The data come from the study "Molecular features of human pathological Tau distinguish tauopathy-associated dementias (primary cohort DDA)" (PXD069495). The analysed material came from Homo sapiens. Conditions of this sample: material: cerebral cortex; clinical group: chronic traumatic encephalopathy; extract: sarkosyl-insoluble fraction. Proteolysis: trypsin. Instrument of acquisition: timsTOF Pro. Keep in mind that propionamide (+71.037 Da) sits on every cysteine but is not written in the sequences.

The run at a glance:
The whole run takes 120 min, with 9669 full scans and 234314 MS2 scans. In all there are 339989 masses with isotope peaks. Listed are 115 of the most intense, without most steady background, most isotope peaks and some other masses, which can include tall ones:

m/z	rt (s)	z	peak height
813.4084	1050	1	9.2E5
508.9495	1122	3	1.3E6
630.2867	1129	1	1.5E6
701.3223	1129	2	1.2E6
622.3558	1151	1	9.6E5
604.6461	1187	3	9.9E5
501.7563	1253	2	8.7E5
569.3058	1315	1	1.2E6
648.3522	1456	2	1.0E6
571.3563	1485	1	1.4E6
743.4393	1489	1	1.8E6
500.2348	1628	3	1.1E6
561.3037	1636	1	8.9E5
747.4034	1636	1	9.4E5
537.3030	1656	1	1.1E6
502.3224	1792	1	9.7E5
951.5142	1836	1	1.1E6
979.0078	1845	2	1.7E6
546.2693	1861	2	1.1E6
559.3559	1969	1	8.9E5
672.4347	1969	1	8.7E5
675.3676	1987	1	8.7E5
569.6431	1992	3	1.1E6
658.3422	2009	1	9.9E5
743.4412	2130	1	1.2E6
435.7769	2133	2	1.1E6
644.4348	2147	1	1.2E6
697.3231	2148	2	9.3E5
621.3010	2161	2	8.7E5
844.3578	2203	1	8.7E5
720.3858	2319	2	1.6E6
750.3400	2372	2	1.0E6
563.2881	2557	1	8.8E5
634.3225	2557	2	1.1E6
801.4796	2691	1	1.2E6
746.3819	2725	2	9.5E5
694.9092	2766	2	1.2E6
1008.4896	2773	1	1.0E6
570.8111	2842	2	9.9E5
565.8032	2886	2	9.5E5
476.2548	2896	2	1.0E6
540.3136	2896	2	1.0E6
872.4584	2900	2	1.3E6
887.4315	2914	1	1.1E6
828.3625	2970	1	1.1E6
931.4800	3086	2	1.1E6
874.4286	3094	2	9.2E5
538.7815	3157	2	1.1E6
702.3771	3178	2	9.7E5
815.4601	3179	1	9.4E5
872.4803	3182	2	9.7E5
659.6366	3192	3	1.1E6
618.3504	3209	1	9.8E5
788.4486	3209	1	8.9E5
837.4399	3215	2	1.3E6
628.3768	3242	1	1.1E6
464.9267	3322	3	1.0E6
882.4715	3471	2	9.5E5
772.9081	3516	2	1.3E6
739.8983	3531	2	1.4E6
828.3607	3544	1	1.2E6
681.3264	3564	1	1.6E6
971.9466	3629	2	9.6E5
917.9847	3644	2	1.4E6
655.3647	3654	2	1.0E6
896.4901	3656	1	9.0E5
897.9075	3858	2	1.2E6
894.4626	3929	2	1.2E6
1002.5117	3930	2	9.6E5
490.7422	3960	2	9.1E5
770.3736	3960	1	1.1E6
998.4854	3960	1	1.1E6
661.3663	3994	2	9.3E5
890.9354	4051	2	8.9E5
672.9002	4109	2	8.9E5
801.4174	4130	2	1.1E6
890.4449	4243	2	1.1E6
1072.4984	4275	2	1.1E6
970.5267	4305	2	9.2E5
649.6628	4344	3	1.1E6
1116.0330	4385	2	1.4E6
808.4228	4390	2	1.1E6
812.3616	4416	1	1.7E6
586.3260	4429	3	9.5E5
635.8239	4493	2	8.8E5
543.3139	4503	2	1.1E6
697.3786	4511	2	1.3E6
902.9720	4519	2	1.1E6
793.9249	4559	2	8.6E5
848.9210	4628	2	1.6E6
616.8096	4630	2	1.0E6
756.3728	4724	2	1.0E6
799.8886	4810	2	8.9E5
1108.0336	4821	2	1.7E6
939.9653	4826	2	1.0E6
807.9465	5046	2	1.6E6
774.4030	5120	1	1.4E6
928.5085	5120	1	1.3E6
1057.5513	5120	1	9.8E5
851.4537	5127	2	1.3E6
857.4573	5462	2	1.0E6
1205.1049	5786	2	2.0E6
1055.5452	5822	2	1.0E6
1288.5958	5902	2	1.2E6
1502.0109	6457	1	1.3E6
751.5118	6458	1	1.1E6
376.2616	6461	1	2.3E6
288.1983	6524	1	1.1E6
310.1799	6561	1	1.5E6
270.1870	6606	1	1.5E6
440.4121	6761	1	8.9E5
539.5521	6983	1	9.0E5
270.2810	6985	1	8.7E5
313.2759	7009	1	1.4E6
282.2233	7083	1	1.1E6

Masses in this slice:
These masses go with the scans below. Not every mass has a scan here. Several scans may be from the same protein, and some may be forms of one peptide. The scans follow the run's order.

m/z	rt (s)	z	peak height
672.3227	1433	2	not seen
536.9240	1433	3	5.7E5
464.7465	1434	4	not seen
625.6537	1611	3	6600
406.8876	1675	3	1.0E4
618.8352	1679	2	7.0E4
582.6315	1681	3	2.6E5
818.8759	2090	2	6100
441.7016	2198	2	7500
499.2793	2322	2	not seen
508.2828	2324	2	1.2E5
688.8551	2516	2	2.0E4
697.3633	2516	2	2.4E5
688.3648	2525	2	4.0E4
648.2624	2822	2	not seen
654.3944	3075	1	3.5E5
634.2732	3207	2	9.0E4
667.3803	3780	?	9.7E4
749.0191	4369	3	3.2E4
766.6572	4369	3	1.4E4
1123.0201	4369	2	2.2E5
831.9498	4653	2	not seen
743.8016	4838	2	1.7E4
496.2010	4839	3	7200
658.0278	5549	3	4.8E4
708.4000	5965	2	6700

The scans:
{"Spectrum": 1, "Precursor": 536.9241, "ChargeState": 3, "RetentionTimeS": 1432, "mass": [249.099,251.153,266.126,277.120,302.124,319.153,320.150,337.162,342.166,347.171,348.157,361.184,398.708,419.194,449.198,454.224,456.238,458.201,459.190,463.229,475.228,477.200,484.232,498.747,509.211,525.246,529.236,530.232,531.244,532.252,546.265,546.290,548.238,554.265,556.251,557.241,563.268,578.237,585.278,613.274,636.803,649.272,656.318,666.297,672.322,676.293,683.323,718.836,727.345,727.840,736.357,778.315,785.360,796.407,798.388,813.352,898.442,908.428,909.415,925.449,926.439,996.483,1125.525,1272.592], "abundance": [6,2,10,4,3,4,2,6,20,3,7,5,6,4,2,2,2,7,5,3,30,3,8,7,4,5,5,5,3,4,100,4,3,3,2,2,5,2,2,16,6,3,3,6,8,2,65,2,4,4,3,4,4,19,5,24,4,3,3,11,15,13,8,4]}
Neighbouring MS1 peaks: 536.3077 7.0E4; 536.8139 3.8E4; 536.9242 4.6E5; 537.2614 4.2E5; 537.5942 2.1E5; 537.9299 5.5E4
Putative peptide: HQAFEAELHANADR (prob. 99%)
Source protein: Spectrin alpha chain, non-erythrocytic 1 (SPTAN1, Q13813)
Explained peaks:
- 249.10: b2-NH3
- 266.13: b2
- 277.12: FE internal
- 319.15: b3-H2O
- 337.16: b3
- 342.17: y6^2
- 347.17: QAF internal
- 348.16: AFE internal
- 361.18: y3
- 398.71: y7^2
- 419.19: AFEA internal
- 454.22: y8-H2O^2
- 456.24: a4
- 458.20: y4-NH3
- 463.23: y8^2
- 475.23: y4
- 477.20: FEAE internal
- 484.23: b4
- 498.75: y9^2
- 529.24: y5-NH3
- 531.24: prec-NH3^3
- 532.25: b9^2
- 546.27: y5
- 554.27: y10-H2O^2
- 563.27: y10^2
- 585.28: a5
- 613.27: b5
- 636.80: y11^2
- 666.30: b6-H2O
- 672.32: y12^2
- 683.32: y6
- 727.35: y13-H2O^2
- 727.84: y13-NH3^2
- 736.36: y13^2
- 785.36: a7
- 796.41: y7
- 813.35: b7
- 898.44: a8
- 908.43: b8-H2O
- 909.42: b8-NH3
- 925.45: y8
- 926.44: b8
- 996.48: y9
- 1125.53: y10
- 1272.59: y11

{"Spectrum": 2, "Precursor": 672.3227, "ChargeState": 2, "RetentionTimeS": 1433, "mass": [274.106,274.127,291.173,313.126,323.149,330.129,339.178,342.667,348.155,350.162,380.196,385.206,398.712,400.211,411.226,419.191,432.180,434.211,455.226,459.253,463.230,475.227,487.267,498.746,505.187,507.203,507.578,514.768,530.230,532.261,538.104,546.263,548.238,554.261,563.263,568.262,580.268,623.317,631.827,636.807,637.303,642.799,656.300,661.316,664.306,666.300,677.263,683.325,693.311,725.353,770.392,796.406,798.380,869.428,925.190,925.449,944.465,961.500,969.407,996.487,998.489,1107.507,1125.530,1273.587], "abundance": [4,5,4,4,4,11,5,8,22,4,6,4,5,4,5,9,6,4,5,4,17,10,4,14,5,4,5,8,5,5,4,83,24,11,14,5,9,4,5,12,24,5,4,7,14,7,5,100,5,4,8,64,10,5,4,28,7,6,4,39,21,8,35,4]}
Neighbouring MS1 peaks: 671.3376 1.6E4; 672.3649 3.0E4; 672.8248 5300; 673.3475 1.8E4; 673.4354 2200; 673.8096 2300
Relative to scan 1, the neutral mass is about 265.12 Da lighter. The peaks in common include that scan's y7^2, y8, y8^2, y9, y9^2, y10, y10^2 and y11^2. Shifted by that mass: scan 1's b5 to 348.16 (b3 here), b7 to 548.24 (b5 here), b8 to 661.32 (b6 here).
Putative peptide: AFEAELHANADR (prob. 99%)
Source protein: Spectrin alpha chain, non-erythrocytic 1 (SPTAN1, Q13813)
Explained peaks:
- 323.15: HAN internal
- 330.13: EAE internal
- 348.16: b3
- 380.20: ELH internal
- 398.71: y7^2
- 419.19: b4
- 463.23: y8^2
- 475.23: y4
- 498.75: y9^2
- 530.23: b5-H2O
- 546.26: y5
- 548.24: b5
- 554.26: y10-H2O^2
- 563.26: y10^2
- 636.81: y11^2
- 661.32: b6
- 666.30: y6-NH3
- 683.33: y6
- 796.41: y7
- 798.38: b7
- 869.43: b8
- 925.45: y8
- 996.49: y9
- 1107.51: y10-H2O
- 1125.53: y10

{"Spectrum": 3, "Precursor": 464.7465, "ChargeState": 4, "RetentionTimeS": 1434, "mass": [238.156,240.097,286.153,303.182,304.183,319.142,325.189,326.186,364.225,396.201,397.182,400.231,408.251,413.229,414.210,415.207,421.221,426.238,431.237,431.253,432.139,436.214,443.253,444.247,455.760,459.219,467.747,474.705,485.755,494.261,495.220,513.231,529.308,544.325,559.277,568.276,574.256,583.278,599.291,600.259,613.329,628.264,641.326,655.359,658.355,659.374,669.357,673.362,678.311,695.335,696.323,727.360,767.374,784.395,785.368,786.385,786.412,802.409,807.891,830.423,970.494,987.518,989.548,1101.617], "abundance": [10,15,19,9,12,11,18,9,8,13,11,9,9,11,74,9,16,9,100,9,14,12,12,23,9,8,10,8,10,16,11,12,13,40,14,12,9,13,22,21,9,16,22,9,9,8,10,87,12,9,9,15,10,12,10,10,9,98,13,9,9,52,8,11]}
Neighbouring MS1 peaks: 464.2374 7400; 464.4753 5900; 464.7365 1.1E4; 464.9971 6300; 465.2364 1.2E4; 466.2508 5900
Putative peptide: KLSDDNT(-18.01)IGKEEIQQR (prob. 60%); KLSDD(-18.01)NTIGKEEIQQR (prob. 20%); KLS(-18.01)DDNTIGKEEIQQR (prob. 5%); anything else (prob. 15%)
The fragments leave the site open.
Source protein: Spectrin alpha chain, non-erythrocytic 1 (SPTAN1, Q13813), if the peptide is right
Explained peaks under the best match:
- 286.15: y2-NH3
- 303.18: y2
- 413.23: y3-H2O
- 414.21: y3-NH3
- 426.24: b4-H2O
- 431.24: y3
- 432.14: SDDN internal
- 444.25: b4
- 485.76: y8-NH3^2
- 494.26: y8^2
- 544.33: y4
- 559.28: b5
- 655.36: y5-H2O
- 673.36: y5
- 784.40: y6-H2O
- 785.37: y6-NH3
- 802.41: y6
- 807.89: y14^2
- 970.49: y8-NH3
- 987.52: y8

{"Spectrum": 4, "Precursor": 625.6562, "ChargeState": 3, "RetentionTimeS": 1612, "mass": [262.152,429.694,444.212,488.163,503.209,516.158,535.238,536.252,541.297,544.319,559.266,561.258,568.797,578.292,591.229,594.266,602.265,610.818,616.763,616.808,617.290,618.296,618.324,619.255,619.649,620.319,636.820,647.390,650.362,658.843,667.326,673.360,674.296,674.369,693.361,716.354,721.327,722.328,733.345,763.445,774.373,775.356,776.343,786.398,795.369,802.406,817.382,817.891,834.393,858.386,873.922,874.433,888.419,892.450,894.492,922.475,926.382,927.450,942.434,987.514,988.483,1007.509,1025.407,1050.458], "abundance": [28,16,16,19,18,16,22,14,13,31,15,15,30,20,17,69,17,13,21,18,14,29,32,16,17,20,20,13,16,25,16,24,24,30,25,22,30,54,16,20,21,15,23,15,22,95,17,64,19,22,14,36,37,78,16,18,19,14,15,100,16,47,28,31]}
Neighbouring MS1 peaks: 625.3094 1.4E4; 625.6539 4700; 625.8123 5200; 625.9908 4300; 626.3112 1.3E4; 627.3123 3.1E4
Putative peptide: KLSDDN(+0.98)TIGKEEIQQR (prob. 98%)
Source protein: Spectrin alpha chain, non-erythrocytic 1 (SPTAN1, Q13813)
Explained peaks:
- 544.32: y4
- 559.27: b5
- 619.65: prec-H2O^3
- 658.84: y11^2
- 673.36: y5
- 674.30: b6
- 716.35: y12^2
- 775.36: b7
- 802.41: y6
- 817.38: y14^2
- 873.92: y15^2
- 888.42: b8
- 927.45: b9-H2O
- 987.51: y8

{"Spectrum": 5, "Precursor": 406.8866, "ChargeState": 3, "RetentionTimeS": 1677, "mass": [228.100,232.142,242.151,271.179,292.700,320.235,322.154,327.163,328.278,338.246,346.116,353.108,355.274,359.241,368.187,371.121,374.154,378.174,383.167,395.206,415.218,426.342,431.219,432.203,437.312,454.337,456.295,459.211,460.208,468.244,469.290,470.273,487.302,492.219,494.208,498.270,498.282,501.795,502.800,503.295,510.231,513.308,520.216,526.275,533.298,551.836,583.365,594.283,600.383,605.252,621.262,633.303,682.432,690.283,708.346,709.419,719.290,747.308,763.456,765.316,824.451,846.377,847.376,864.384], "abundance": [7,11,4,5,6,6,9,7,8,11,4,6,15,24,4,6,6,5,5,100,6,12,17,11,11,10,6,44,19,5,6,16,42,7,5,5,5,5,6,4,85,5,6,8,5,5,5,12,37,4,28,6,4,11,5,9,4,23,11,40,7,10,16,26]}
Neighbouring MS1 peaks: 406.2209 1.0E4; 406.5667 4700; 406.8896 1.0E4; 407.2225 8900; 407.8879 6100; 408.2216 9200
Putative peptide: KLLVGSE(-18.01)DYGR (prob. 65%); KLLVGS(-18.01)EDYGR (prob. 25%)
The fragments leave the site open.
Source protein: Spectrin alpha chain, non-erythrocytic 1 (SPTAN1, Q13813)
Explained peaks under the best match:
- 232.14: y2
- 338.25: b3-NH3
- 355.27: b3
- 371.12: GSE(-18.01)D internal
- 374.15: y7-H2O^2
- 378.17: y3-NH3
- 383.17: y7^2
- 395.21: y3
- 426.34: a4
- 437.31: b4-NH3
- 454.34: b4
- 492.22: y4-H2O
- 510.23: y4
- 621.26: y5
- 690.28: y6-H2O
- 709.42: b7
- 747.31: y7-H2O
- 765.32: y7
- 824.45: b8
- 846.38: y8-H2O
- 864.38: y8

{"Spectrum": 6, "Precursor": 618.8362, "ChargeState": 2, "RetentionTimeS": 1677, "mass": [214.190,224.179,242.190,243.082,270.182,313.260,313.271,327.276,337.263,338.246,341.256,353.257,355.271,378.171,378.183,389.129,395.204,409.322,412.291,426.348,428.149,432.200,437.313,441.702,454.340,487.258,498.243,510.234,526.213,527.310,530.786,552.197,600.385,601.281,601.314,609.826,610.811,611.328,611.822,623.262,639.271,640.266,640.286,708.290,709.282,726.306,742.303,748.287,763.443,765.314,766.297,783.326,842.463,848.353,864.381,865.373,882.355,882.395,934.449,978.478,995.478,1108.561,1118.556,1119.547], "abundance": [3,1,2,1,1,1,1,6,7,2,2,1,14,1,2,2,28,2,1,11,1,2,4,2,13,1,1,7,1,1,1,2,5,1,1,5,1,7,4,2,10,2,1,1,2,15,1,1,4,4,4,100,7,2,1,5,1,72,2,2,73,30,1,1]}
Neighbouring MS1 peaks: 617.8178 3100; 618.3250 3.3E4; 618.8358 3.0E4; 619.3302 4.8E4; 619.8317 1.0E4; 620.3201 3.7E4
Putative peptide: KLLVGSEDYGR (prob. 99%)
Source protein: Spectrin alpha chain, non-erythrocytic 1 (SPTAN1, Q13813)
Explained peaks:
- 214.19: a2
- 224.18: b2-H2O
- 242.19: b2
- 270.18: LVG internal
- 327.28: a3
- 337.26: b3-H2O
- 338.25: b3-NH3
- 355.27: b3
- 389.13: GSED internal
- 395.20: y3
- 426.35: a4
- 437.31: b4-NH3
- 441.70: y8^2
- 454.34: b4
- 498.24: y9^2
- 510.23: y4
- 609.83: prec-H2O^2
- 639.27: y5
- 708.29: y6-H2O
- 709.28: y6-NH3
- 726.31: y6
- 765.31: y7-H2O
- 766.30: y7-NH3
- 783.33: y7
- 842.46: b8
- 864.38: y8-H2O
- 865.37: y8-NH3
- 882.40: y8
- 995.48: y9
- 1108.56: y10

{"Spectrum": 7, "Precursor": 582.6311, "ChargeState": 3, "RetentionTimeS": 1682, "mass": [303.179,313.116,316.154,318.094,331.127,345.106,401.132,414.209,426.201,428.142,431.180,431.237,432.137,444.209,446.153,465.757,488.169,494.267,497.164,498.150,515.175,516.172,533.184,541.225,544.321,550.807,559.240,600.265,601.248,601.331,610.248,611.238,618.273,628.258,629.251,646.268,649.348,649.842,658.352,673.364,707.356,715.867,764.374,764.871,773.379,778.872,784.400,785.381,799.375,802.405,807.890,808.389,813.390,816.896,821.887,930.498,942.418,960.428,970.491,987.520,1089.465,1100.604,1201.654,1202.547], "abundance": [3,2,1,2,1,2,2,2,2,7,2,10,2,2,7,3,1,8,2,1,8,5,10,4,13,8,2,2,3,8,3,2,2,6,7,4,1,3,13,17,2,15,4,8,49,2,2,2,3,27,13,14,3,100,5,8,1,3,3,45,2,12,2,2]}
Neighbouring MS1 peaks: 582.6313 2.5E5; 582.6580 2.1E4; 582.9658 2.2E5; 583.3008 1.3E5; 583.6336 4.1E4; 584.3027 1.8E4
Relative to scan 4, this peptide measures about 129.08 Da lighter. Shared peaks include scan 4's y4, y5, y6 and y8. Moved by the same mass: that scan's b7 to 646.27 (b6 here).
Putative peptide: LSDDNTIGKEEIQQR (prob. 99%)
Source protein: Spectrin alpha chain, non-erythrocytic 1 (SPTAN1, Q13813)
Explained peaks:
- 303.18: y2
- 313.12: DNT-H2O internal
- 316.15: b3
- 318.09: SDD internal
- 331.13: DNT internal
- 345.11: DDN internal
- 414.21: y3-NH3
- 431.18: b4
- 431.24: y3
- 432.14: SDDN internal
- 444.21: DNTI internal
- 446.15: DDNT internal
- 465.76: y7^2
- 494.27: y8^2
- 544.32: y4
- 550.81: y9^2
- 601.33: y10^2
- 618.27: a6
- 628.26: b6-H2O
- 646.27: b6
- 649.35: y11-H2O^2
- 649.84: y11-NH3^2
- 658.35: y11^2
- 673.36: y5
- 707.36: y12-NH3^2
- 715.87: y12^2
- 764.37: y13-H2O^2
- 764.87: y13-NH3^2
- 773.38: y13^2
- 784.40: y6-H2O
- 785.38: y6-NH3
- 802.41: y6
- 807.89: y14-H2O^2
- 808.39: y14-NH3^2
- 816.90: y14^2
- 930.50: y7
- 970.49: y8-NH3
- 987.52: y8
- 1100.60: y9
- 1201.65: y10
- 1202.55: b11

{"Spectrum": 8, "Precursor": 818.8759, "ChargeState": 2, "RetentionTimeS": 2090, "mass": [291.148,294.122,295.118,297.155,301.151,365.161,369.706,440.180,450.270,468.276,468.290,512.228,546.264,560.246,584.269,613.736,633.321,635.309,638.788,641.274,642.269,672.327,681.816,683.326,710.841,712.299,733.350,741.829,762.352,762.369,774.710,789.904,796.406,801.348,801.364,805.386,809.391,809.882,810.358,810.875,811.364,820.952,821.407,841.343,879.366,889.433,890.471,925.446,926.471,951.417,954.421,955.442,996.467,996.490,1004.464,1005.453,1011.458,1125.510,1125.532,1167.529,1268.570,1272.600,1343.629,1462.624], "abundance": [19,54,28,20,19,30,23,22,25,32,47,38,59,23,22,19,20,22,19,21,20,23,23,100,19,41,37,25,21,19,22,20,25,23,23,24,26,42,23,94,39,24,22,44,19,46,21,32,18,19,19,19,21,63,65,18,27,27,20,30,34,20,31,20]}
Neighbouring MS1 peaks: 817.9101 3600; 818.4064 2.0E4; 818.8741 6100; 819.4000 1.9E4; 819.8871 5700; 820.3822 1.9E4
Putative peptide: (+27.99)-HQAFEAELHANADR (prob. 45%); anything else (prob. 55%)
Source protein: Spectrin alpha chain, non-erythrocytic 1 (SPTAN1, Q13813), if the peptide is right
Explained peaks:
- 294.12: b2
- 365.16: b3
- 512.23: b4
- 546.26: y5
- 638.79: b11^2
- 641.27: b5
- 672.33: y12^2
- 683.33: y6
- 712.30: b6
- 796.41: y7
- 809.88: prec-H2O^2
- 810.36: prec-NH3^2
- 841.34: b7
- 925.45: y8
- 954.42: b8
- 996.49: y9
- 1125.53: y10
- 1272.60: y11
- 1343.63: y12
- 1462.62: b13

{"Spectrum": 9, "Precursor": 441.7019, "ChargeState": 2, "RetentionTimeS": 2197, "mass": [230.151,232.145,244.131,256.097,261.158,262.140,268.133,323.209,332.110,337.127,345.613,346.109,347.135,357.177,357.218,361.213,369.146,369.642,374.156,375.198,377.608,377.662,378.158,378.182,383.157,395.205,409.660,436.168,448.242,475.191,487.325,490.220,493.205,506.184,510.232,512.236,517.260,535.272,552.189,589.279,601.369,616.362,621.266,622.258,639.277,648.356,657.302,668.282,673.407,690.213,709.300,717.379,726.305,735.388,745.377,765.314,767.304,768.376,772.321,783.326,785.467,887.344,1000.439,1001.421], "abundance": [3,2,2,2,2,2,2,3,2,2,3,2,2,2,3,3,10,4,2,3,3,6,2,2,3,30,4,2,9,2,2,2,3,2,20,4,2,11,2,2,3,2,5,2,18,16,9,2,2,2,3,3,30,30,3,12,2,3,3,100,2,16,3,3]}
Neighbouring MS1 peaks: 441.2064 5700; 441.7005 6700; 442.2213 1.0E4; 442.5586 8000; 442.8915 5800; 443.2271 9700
Compared with scan 6, the neutral mass is about 354.27 Da lighter. Shared peaks include scan 6's y3, y4, y5, y6 and y7.
Putative peptide: VGSEDYGR (prob. 99%)
Source protein: Spectrin alpha chain, non-erythrocytic 1 (SPTAN1, Q13813)
Explained peaks:
- 232.15: y2
- 244.13: b3
- 332.11: SED internal
- 378.18: y3-NH3
- 383.16: y7-H2O^2
- 395.21: y3
- 493.21: y4-NH3
- 510.23: y4
- 621.27: y5-H2O
- 622.26: y5-NH3
- 639.28: y5
- 726.31: y6
- 765.31: y7-H2O
- 783.33: y7

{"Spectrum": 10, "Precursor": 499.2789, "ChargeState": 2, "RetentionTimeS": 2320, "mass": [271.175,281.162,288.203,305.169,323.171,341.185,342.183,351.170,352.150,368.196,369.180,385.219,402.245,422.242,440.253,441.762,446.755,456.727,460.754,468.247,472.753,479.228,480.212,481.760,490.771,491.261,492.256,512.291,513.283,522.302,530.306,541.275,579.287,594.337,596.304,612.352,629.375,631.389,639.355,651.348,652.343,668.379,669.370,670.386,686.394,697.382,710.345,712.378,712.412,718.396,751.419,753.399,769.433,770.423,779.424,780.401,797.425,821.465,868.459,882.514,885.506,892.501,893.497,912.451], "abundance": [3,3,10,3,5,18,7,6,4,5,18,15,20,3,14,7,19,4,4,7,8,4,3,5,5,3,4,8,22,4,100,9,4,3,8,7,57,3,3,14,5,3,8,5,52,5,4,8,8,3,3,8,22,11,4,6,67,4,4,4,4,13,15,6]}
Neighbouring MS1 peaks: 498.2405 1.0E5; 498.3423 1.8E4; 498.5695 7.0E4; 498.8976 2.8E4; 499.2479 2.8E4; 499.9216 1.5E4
Putative peptide: DLT(-18.01)GVQNLR (prob. 90%)
Source protein: Spectrin alpha chain, non-erythrocytic 1 (SPTAN1, Q13813)
Explained peaks:
- 271.18: y2-NH3
- 288.20: y2
- 341.19: a4
- 351.17: b4-H2O
- 368.20: T(-18.01)GVQ internal
- 369.18: b4
- 385.22: y7^2
- 402.25: y3
- 440.25: a5
- 441.76: y8^2
- 468.25: b5
- 512.29: y4-H2O
- 513.28: y4-NH3
- 530.31: y4
- 596.30: b6
- 612.35: y5-NH3
- 629.38: y5
- 669.37: y6-NH3
- 686.39: y6
- 710.35: b7
- 751.42: y7-H2O
- 769.43: y7
- 882.51: y8

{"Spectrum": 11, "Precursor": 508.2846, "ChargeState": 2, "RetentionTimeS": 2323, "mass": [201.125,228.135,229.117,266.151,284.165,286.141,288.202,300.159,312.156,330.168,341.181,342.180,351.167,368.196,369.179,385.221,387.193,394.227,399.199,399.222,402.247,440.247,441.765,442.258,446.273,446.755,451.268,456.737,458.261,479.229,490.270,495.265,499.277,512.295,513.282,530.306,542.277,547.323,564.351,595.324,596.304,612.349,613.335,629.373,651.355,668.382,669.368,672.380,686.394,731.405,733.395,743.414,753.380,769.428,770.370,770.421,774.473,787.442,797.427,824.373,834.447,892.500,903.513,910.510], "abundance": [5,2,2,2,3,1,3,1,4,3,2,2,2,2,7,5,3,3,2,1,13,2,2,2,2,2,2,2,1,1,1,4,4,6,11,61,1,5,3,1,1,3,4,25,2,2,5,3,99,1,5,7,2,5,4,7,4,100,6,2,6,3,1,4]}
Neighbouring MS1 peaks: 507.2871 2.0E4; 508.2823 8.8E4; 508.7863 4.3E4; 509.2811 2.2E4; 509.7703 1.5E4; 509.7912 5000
Relative to scan 10, this peptide measures about 18.01 Da heavier. The peaks in common include that scan's y2, y3, y4, y5 and y6. Shifted by that mass, divided by the ion's charge: scan 10's b4 to 387.19, y7 to 787.44, y7^2 to 394.23.
Putative peptide: DLTGVQNLR (prob. 99%)
Source protein: Spectrin alpha chain, non-erythrocytic 1 (SPTAN1, Q13813)
Explained peaks:
- 201.13: a2
- 228.14: VQ internal
- 229.12: b2
- 288.20: y2
- 312.16: b3-H2O
- 330.17: b3
- 342.18: VQN internal
- 369.18: b4-H2O
- 385.22: y3-NH3
- 387.19: b4
- 394.23: y7^2
- 399.20: GVQN internal
- 402.25: y3
- 441.77: y8-H2O^2
- 442.26: y8-NH3^2
- 499.28: prec-H2O^2
- 512.30: y4-H2O
- 513.28: y4-NH3
- 530.31: y4
- 596.30: b6-H2O
- 612.35: y5-NH3
- 629.37: y5
- 669.37: y6-NH3
- 686.39: y6
- 769.43: y7-H2O
- 770.42: y7-NH3
- 787.44: y7

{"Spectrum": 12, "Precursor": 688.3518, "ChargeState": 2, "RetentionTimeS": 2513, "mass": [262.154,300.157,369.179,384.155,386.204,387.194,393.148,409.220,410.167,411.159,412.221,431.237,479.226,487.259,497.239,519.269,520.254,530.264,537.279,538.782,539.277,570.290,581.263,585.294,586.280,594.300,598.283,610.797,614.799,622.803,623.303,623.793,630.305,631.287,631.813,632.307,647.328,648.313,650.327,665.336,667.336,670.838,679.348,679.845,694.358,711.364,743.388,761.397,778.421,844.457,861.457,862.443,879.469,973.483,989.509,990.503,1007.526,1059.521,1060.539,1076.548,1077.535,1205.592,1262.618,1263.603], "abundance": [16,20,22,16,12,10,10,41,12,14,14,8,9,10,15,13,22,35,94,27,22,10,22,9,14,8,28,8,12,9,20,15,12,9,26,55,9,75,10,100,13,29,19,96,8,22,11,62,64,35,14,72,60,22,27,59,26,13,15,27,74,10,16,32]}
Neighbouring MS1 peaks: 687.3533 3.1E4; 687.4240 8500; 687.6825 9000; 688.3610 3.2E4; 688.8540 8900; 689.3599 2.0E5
Putative peptide: LGES(-18.01)QTLQQFSR (prob. 90%)
Source protein: Spectrin alpha chain, non-erythrocytic 1 (SPTAN1, Q13813)
Explained peaks:
- 262.15: y2
- 300.16: b3
- 369.18: b4
- 384.16: GES(-18.01)Q internal
- 409.22: y3
- 412.22: S(-18.01)QTL internal
- 431.24: y7-H2O^2
- 479.23: b5-H2O
- 497.24: b5
- 519.27: y4-H2O
- 520.25: y4-NH3
- 530.26: y9-NH3^2
- 537.28: y4
- 538.78: y9^2
- 570.29: a6
- 581.26: b6-NH3
- 594.30: y10-H2O^2
- 598.28: b6
- 622.80: y11-H2O^2
- 623.30: y11-NH3^2
- 631.81: y11^2
- 647.33: y5-H2O
- 648.31: y5-NH3
- 665.34: y5
- 679.35: prec-H2O^2
- 679.85: prec-NH3^2
- 711.36: b7
- 761.40: y6-NH3
- 778.42: y6
- 861.46: y7-H2O
- 862.44: y7-NH3
- 879.47: y7
- 989.51: y8-H2O
- 990.50: y8-NH3
- 1007.53: y8
- 1059.52: y9-NH3
- 1076.55: y9
- 1205.59: y10
- 1262.62: y11

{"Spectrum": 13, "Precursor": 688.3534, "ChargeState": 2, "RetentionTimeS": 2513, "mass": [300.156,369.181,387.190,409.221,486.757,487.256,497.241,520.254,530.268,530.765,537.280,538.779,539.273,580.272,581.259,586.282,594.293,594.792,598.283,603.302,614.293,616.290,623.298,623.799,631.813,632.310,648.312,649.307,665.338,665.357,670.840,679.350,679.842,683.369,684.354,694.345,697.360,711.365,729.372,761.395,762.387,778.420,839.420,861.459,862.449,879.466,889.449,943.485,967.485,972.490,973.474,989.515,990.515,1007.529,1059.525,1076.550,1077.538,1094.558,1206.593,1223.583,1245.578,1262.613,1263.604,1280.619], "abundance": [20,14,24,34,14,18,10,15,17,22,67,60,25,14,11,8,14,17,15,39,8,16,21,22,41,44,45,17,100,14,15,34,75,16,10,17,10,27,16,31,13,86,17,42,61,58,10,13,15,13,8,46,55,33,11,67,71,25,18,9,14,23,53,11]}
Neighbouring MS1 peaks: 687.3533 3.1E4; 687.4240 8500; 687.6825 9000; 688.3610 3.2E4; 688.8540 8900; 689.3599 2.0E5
Putative peptide: not identified

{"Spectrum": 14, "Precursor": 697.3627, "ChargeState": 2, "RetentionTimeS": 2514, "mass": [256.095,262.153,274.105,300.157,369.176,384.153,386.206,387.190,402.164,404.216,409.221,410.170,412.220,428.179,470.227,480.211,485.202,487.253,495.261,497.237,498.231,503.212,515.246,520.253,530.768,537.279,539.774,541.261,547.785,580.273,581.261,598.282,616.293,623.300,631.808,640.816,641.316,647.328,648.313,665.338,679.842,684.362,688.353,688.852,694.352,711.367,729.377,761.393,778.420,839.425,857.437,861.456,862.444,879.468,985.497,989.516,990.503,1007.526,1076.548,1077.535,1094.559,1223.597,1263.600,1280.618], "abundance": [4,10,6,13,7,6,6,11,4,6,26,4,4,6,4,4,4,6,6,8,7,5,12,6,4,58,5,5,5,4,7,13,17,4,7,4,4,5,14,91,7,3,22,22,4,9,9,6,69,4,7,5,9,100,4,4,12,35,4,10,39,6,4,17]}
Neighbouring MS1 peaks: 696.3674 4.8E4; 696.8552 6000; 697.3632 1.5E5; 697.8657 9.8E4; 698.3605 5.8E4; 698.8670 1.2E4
Relative to scan 12, this peptide measures about 18.02 Da heavier. Shared peaks include that scan's b3, y2, y3, y4, y5, y6, y7 and y8. Moved by the same mass, divided by the ion's charge: scan 12's b6 to 616.29, b7 to 729.38, y9 to 1094.56, y9^2 to 547.79, y10 to 1223.60.
Putative peptide: LGESQTLQQFSR (prob. 99%)
Source protein: Spectrin alpha chain, non-erythrocytic 1 (SPTAN1, Q13813)
Explained peaks:
- 256.10: GES-H2O internal
- 262.15: y2
- 274.11: GES internal
- 300.16: b3
- 369.18: b4-H2O
- 387.19: b4
- 402.16: GESQ internal
- 409.22: y3
- 487.25: a5
- 495.26: y8-H2O^2
- 497.24: b5-H2O
- 515.25: b5
- 520.25: y4-NH3
- 537.28: y4
- 547.79: y9^2
- 598.28: b6-H2O
- 616.29: b6
- 631.81: y11-H2O^2
- 640.82: y11^2
- 641.32: y11^2+i
- 647.33: y5-H2O
- 648.31: y5-NH3
- 665.34: y5
- 688.35: prec-H2O^2
- 688.85: prec-H2O^2+i
- 711.37: b7-H2O
- 729.38: b7
- 761.39: y6-NH3
- 778.42: y6
- 839.43: b8-H2O
- 857.44: b8
- 861.46: y7-H2O
- 862.44: y7-NH3
- 879.47: y7
- 985.50: b9
- 989.52: y8-H2O
- 990.50: y8-NH3
- 1007.53: y8
- 1076.55: y9-H2O
- 1077.54: y9-NH3
- 1094.56: y9
- 1223.60: y10
- 1263.60: y11-NH3
- 1280.62: y11

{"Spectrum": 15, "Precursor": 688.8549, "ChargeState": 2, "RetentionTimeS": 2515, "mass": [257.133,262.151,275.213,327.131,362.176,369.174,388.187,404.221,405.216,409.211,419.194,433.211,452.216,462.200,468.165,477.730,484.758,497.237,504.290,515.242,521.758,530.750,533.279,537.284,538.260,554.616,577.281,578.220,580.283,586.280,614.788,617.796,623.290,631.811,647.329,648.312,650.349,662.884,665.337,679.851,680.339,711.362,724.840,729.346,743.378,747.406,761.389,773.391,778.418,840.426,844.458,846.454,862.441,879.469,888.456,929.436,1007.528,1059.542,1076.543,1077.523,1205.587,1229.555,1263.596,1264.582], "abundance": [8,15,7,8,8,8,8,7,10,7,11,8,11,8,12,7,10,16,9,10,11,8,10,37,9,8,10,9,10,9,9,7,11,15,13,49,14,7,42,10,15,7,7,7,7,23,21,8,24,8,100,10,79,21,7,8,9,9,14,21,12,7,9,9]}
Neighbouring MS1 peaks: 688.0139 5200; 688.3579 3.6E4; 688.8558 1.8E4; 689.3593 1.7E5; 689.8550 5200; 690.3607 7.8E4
Putative peptide: none found

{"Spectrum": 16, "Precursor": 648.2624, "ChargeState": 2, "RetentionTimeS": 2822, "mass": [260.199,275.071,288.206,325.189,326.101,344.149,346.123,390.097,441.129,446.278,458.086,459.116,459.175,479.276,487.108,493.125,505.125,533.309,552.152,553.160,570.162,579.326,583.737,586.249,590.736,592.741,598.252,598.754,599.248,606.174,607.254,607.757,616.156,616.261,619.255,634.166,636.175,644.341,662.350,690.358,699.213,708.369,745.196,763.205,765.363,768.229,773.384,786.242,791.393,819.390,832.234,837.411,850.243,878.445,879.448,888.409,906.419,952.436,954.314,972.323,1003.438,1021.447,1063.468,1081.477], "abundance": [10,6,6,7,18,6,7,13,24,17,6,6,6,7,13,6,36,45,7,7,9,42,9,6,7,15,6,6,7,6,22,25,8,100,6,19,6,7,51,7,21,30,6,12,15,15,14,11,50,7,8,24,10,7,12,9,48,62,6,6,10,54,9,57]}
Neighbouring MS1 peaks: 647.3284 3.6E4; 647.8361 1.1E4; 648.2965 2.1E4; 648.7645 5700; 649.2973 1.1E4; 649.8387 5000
Putative peptide: (+27.99)-DMDDEESWIK (prob. 85%); anything else (prob. 15%)
Source protein: Spectrin alpha chain, non-erythrocytic 1 (SPTAN1, Q13813)
Explained peaks:
- 260.20: y2
- 275.07: b2
- 346.12: EES internal
- 390.10: b3
- 446.28: y3
- 487.11: b4-H2O
- 505.13: b4
- 533.31: y4
- 606.17: a5
- 616.16: b5-H2O
- 634.17: b5
- 644.34: y5-H2O
- 662.35: y5
- 745.20: b6-H2O
- 763.21: b6
- 773.38: y6-H2O
- 791.39: y6
- 832.23: b7-H2O
- 850.24: b7
- 888.41: y7-H2O
- 906.42: y7
- 1003.44: y8-H2O
- 1021.45: y8

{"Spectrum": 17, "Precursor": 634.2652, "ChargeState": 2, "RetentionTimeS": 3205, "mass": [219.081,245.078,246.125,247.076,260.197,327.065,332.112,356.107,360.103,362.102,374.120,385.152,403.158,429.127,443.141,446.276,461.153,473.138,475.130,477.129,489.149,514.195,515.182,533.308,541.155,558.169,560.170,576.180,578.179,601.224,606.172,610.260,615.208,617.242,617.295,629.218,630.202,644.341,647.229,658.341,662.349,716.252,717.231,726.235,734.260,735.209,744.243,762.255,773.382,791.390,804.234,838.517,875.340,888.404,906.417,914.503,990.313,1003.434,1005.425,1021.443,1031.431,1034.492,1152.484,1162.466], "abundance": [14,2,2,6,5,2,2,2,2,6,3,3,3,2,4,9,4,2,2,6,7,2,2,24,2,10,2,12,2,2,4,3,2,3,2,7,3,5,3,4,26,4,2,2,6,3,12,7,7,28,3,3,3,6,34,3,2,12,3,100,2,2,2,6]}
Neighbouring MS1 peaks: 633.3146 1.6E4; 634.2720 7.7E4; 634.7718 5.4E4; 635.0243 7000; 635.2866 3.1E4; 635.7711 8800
Compared with scan 16, this peptide measures about 27.99 Da lighter. The peaks in common include that scan's y2, y3, y4, y5, y6, y7 and y8. Moved by the same mass: scan 16's b2 to 247.08, b3 to 362.10, b4 to 477.13, b5 to 606.17, b6 to 735.21.
Putative peptide: DMDDEESWIK (prob. 99%)
Source protein: Spectrin alpha chain, non-erythrocytic 1 (SPTAN1, Q13813)
Explained peaks:
- 219.08: a2
- 245.08: DE internal
- 247.08: b2
- 260.20: y2
- 356.11: DEE-H2O internal
- 360.10: DDE internal
- 362.10: b3
- 374.12: DEE internal
- 385.15: ESW-H2O internal
- 403.16: ESW internal
- 446.28: y3
- 461.15: DEES internal
- 477.13: b4
- 489.15: DDEE internal
- 533.31: y4
- 578.18: a5
- 606.17: b5
- 644.34: y5-H2O
- 662.35: y5
- 735.21: b6
- 773.38: y6-H2O
- 791.39: y6
- 804.23: b7-H2O
- 888.40: y7-H2O
- 906.42: y7
- 990.31: b8-H2O
- 1003.43: y8-H2O
- 1021.44: y8
- 1152.48: y9

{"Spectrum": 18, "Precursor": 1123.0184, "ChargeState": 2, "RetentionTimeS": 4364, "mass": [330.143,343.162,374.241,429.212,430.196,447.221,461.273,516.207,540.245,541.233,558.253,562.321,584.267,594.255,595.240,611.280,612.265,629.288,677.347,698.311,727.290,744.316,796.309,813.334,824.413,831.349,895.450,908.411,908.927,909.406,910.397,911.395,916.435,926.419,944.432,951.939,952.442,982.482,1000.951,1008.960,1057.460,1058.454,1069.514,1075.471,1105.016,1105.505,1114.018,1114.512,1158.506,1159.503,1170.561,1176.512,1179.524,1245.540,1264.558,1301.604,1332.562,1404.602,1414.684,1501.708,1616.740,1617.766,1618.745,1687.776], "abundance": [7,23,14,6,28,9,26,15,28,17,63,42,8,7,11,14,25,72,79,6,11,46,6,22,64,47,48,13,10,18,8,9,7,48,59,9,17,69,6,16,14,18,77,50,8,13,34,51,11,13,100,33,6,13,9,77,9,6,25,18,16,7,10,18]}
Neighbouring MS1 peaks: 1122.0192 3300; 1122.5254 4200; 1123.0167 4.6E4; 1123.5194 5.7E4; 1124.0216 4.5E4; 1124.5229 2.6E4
Putative peptide: DLNSQADSLMTSSAFDTSQVK (prob. 99%)
Source protein: Spectrin alpha chain, non-erythrocytic 1 (SPTAN1, Q13813)
Explained peaks:
- 330.14: NSQ internal
- 343.16: b3
- 374.24: y3
- 430.20: b4
- 461.27: y4
- 540.25: b5-H2O
- 541.23: b5-NH3
- 558.25: b5
- 562.32: y5
- 611.28: b6-H2O
- 612.27: b6-NH3
- 629.29: b6
- 677.35: y6
- 727.29: b7-NH3
- 744.32: b7
- 813.33: b8-H2O
- 824.41: y7
- 831.35: b8
- 895.45: y8
- 908.41: y17^2
- 916.44: a9
- 926.42: b9-H2O
- 944.43: b9
- 951.94: y18^2
- 952.44: y18^2+i
- 982.48: y9
- 1008.96: y19^2
- 1057.46: b10-H2O
- 1058.45: b10-NH3
- 1069.51: y10
- 1075.47: b10
- 1114.02: prec-H2O^2
- 1114.51: prec-NH3^2
- 1158.51: b11-H2O
- 1159.50: b11-NH3
- 1170.56: y11
- 1176.51: b11
- 1245.54: b12-H2O
- 1301.60: y12
- 1332.56: b13-H2O
- 1404.60: b14-NH3
- 1414.68: y13
- 1501.71: y14
- 1616.74: y15
- 1687.78: y16

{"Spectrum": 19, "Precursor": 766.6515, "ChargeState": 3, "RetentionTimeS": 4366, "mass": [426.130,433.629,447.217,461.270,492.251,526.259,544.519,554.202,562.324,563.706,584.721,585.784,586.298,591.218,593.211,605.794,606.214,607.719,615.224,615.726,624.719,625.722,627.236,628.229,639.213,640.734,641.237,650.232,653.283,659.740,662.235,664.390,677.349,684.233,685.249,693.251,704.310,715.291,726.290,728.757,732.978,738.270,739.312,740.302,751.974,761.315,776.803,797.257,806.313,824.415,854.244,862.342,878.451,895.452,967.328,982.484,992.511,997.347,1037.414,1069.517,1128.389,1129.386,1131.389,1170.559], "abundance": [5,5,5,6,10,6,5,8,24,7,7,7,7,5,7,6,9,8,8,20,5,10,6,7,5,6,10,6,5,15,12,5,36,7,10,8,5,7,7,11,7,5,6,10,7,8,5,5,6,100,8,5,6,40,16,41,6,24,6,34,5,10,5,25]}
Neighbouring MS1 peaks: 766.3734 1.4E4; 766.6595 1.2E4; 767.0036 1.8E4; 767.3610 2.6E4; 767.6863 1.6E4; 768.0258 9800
Putative peptide: DLNSQADSLMTSSAFDTSQVK and an iron(III) ion in place of three protons (+52.911 Da), position not fixed by the fragments (prob. 40%); anything else (prob. 60%)
Source protein: Spectrin alpha chain, non-erythrocytic 1 (SPTAN1, Q13813), if the peptide is right
Explained peaks:
- 461.27: y4
- 526.26: y10-H2O^2
- 562.32: y5
- 585.78: y11^2
- 677.35: y6
- 824.42: y7
- 862.34: y16-NH3^2
- 895.45: y8
- 982.48: y9
- 997.35: b9
- 1069.52: y10
- 1128.39: b10
- 1170.56: y11

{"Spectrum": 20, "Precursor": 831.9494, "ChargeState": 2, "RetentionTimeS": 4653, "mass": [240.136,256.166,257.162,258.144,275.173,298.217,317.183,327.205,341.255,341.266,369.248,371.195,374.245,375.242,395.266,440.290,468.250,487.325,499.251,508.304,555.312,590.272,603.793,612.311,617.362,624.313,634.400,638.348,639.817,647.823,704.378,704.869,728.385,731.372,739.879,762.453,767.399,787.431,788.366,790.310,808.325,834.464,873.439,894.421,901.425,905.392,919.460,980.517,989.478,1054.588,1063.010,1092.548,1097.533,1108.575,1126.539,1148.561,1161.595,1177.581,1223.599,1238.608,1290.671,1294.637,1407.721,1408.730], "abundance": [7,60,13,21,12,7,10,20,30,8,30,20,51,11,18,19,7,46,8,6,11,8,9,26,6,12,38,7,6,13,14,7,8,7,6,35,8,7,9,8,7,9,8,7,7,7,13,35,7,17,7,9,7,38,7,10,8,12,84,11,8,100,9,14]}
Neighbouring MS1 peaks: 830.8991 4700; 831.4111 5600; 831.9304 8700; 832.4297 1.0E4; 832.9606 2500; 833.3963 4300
Putative peptide: LAALADQW(+31.99)QFLVQK (prob. 90%)
Source protein: Spectrin alpha chain, non-erythrocytic 1 (SPTAN1, Q13813)
Explained peaks:
- 256.17: b3
- 257.16: y2-H2O
- 258.14: y2-NH3
- 275.17: y2
- 341.26: a4
- 369.25: b4
- 374.25: y3
- 440.29: b5
- 487.33: y4
- 555.31: b6
- 603.79: y9-NH3^2
- 612.31: y9^2
- 617.36: y5-NH3
- 634.40: y5
- 647.82: y10^2
- 704.38: y11^2
- 731.37: y12-NH3^2
- 739.88: y12^2
- 762.45: y6
- 873.44: a8
- 901.43: b8
- 980.52: y7
- 1108.58: y8
- 1223.60: y9
- 1294.64: y10
- 1407.72: y11
- 1408.73: y11+i

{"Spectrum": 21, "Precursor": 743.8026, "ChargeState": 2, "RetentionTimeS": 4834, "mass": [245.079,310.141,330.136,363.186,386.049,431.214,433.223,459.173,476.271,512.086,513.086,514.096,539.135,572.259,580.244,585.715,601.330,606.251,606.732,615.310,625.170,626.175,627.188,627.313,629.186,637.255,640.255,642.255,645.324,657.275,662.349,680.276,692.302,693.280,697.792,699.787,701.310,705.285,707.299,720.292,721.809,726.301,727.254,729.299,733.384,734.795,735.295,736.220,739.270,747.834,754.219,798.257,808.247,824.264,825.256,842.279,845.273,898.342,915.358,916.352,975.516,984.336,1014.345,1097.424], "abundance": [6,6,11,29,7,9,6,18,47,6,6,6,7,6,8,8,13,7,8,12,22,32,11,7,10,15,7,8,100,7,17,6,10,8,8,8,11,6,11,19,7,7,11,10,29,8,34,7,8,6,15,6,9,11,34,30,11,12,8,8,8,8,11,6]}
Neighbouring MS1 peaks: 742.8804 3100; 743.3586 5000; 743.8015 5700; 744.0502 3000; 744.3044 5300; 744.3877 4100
Putative peptide: DVDEIEAWISEK with an iron(III) ion in place of three protons (+52.911 Da); the site is not settled (prob. 90%)
Source protein: Spectrin alpha chain, non-erythrocytic 1 (SPTAN1, Q13813)
Explained peaks:
- 245.08: DE internal
- 363.19: y3
- 476.27: y4
- 512.09: b4
- 625.17: b5
- 645.32: y5-NH3
- 662.35: y5
- 733.38: y6
- 734.80: prec-H2O^2
- 735.30: prec-NH3^2
- 754.22: b6
- 825.26: b7
- 975.52: y8

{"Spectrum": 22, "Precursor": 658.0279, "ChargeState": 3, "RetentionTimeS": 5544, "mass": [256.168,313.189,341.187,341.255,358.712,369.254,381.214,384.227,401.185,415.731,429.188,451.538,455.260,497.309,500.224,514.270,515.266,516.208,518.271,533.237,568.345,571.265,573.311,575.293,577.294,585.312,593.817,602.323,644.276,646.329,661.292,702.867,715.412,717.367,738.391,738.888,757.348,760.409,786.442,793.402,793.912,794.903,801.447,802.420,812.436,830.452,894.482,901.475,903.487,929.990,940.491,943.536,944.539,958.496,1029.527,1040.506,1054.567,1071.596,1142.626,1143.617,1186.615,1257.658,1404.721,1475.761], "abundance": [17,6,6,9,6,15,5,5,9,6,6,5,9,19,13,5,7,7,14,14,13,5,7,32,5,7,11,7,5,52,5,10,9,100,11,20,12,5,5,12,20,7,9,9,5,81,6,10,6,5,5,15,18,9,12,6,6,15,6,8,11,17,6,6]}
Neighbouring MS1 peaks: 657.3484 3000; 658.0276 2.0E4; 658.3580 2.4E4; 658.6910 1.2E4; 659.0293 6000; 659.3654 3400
Putative peptide: IAALQAFADQLIAAGHYAK (prob. 99%)
Source protein: Spectrin alpha chain, non-erythrocytic 1 (SPTAN1, Q13813)
Explained peaks:
- 256.17: b3
- 313.19: ALQ internal
- 341.26: a4
- 369.25: b4
- 381.21: y3
- 384.23: AALQ internal
- 415.73: y8^2
- 429.19: AGHY internal
- 497.31: b5
- 518.27: y4
- 568.35: b6
- 575.29: y5
- 585.31: y11-NH3^2
- 593.82: y11^2
- 646.33: y6
- 702.87: y13^2
- 715.41: b7
- 717.37: y7
- 738.39: y14^2
- 786.44: b8
- 793.40: y15-H2O^2
- 793.91: y15-NH3^2
- 802.42: y15^2
- 830.45: y8
- 894.48: y17^2
- 901.48: b9
- 929.99: y18^2
- 943.54: y9
- 944.54: y9+i
- 1029.53: b10
- 1054.57: y10-NH3
- 1071.60: y10
- 1142.63: b11
- 1186.62: y11
- 1257.66: y12
- 1404.72: y13
- 1475.76: y14

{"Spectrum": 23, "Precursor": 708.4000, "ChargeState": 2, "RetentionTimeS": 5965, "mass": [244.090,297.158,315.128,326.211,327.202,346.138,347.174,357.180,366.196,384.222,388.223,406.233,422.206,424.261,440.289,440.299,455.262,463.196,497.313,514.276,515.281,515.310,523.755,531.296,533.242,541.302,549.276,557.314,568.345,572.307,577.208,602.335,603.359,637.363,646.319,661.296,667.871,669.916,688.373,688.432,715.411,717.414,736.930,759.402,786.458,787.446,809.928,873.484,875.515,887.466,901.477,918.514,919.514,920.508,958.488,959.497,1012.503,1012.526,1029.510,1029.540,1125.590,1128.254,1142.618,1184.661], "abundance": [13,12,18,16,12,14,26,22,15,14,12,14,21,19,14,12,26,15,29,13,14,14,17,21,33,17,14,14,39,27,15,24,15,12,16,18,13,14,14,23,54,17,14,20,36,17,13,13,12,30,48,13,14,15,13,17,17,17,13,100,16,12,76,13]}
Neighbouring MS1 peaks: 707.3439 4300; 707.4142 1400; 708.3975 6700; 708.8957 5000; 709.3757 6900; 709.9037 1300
Compared with scan 22, this peptide measures about 556.28 Da lighter. Recurring here: scan 22's b5, b6, b7, b8, b9, b10 and b11. Shifted by that mass: that scan's y10 to 515.31 (y5 here).
Putative peptide: IAALQAFADQLIAA (prob. 99%)
Source protein: Spectrin alpha chain, non-erythrocytic 1 (SPTAN1, Q13813)
Explained peaks:
- 315.13: ADQ internal
- 384.22: AALQ internal
- 497.31: b5
- 515.31: y5
- 568.35: b6
- 715.41: b7
- 786.46: b8
- 873.48: a9
- 901.48: b9
- 1012.50: b10-NH3
- 1029.54: b10
- 1125.59: b11-NH3
- 1142.62: b11

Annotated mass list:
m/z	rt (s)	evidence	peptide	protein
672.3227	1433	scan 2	AFEAELHANADR	SPTAN1
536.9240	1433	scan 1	HQAFEAELHANADR	SPTAN1
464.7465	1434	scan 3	KLSDDNT(-18.01)IGKEEIQQR (uncertain)	SPTAN1, if the peptide is right
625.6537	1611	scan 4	KLSDDN(+0.98)TIGKEEIQQR	SPTAN1
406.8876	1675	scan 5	KLLVGSE(-18.01)DYGR (site uncertain)	SPTAN1
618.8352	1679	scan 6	KLLVGSEDYGR	SPTAN1
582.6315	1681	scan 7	LSDDNTIGKEEIQQR	SPTAN1
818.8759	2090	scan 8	(+27.99)-HQAFEAELHANADR (only a guess)	SPTAN1, if the peptide is right
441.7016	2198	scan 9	VGSEDYGR	SPTAN1
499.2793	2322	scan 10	DLT(-18.01)GVQNLR	SPTAN1
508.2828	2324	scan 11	DLTGVQNLR	SPTAN1
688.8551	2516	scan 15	unknown	-
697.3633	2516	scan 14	LGESQTLQQFSR	SPTAN1
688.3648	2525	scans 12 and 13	LGES(-18.01)QTLQQFSR	SPTAN1
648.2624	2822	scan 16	(+27.99)-DMDDEESWIK	SPTAN1
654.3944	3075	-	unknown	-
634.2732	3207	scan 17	DMDDEESWIK	SPTAN1
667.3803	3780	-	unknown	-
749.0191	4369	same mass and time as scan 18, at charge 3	DLNSQADSLMTSSAFDTSQVK	SPTAN1
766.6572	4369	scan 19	DLNSQADSLMTSSAFDTSQVK plus an iron(III) ion in place of three protons (+52.911 Da), site not determined (only a guess)	SPTAN1, if the peptide is right
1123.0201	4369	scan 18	DLNSQADSLMTSSAFDTSQVK	SPTAN1
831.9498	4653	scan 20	LAALADQW(+31.99)QFLVQK	SPTAN1
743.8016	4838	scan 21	DVDEIEAWISEK with an iron(III) ion in place of three protons (+52.911 Da); the site is not settled	SPTAN1
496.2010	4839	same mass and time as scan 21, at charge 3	DVDEIEAWISEK with an iron(III) ion in place of three protons (+52.911 Da); the site is not settled	SPTAN1
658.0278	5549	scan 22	IAALQAFADQLIAAGHYAK	SPTAN1
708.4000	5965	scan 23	IAALQAFADQLIAA	SPTAN1

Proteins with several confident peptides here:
- Scans 1, 2, 4, 5, 6, 7, 9, 10, 11, 12, 14, 16, 17, 18, 20, 21, 22 and 23: 14 peptides of Spectrin alpha chain, non-erythrocytic 1 (SPTAN1, Q13813). These scans cover residues 1501-1519, 1547-1570, 1592-1605, 1633-1646, 1716-1736, 1772-1781, 1784-1803 and 1829-1844 of its 2472 residues. Scans 3, 8 and 19 may belong here too.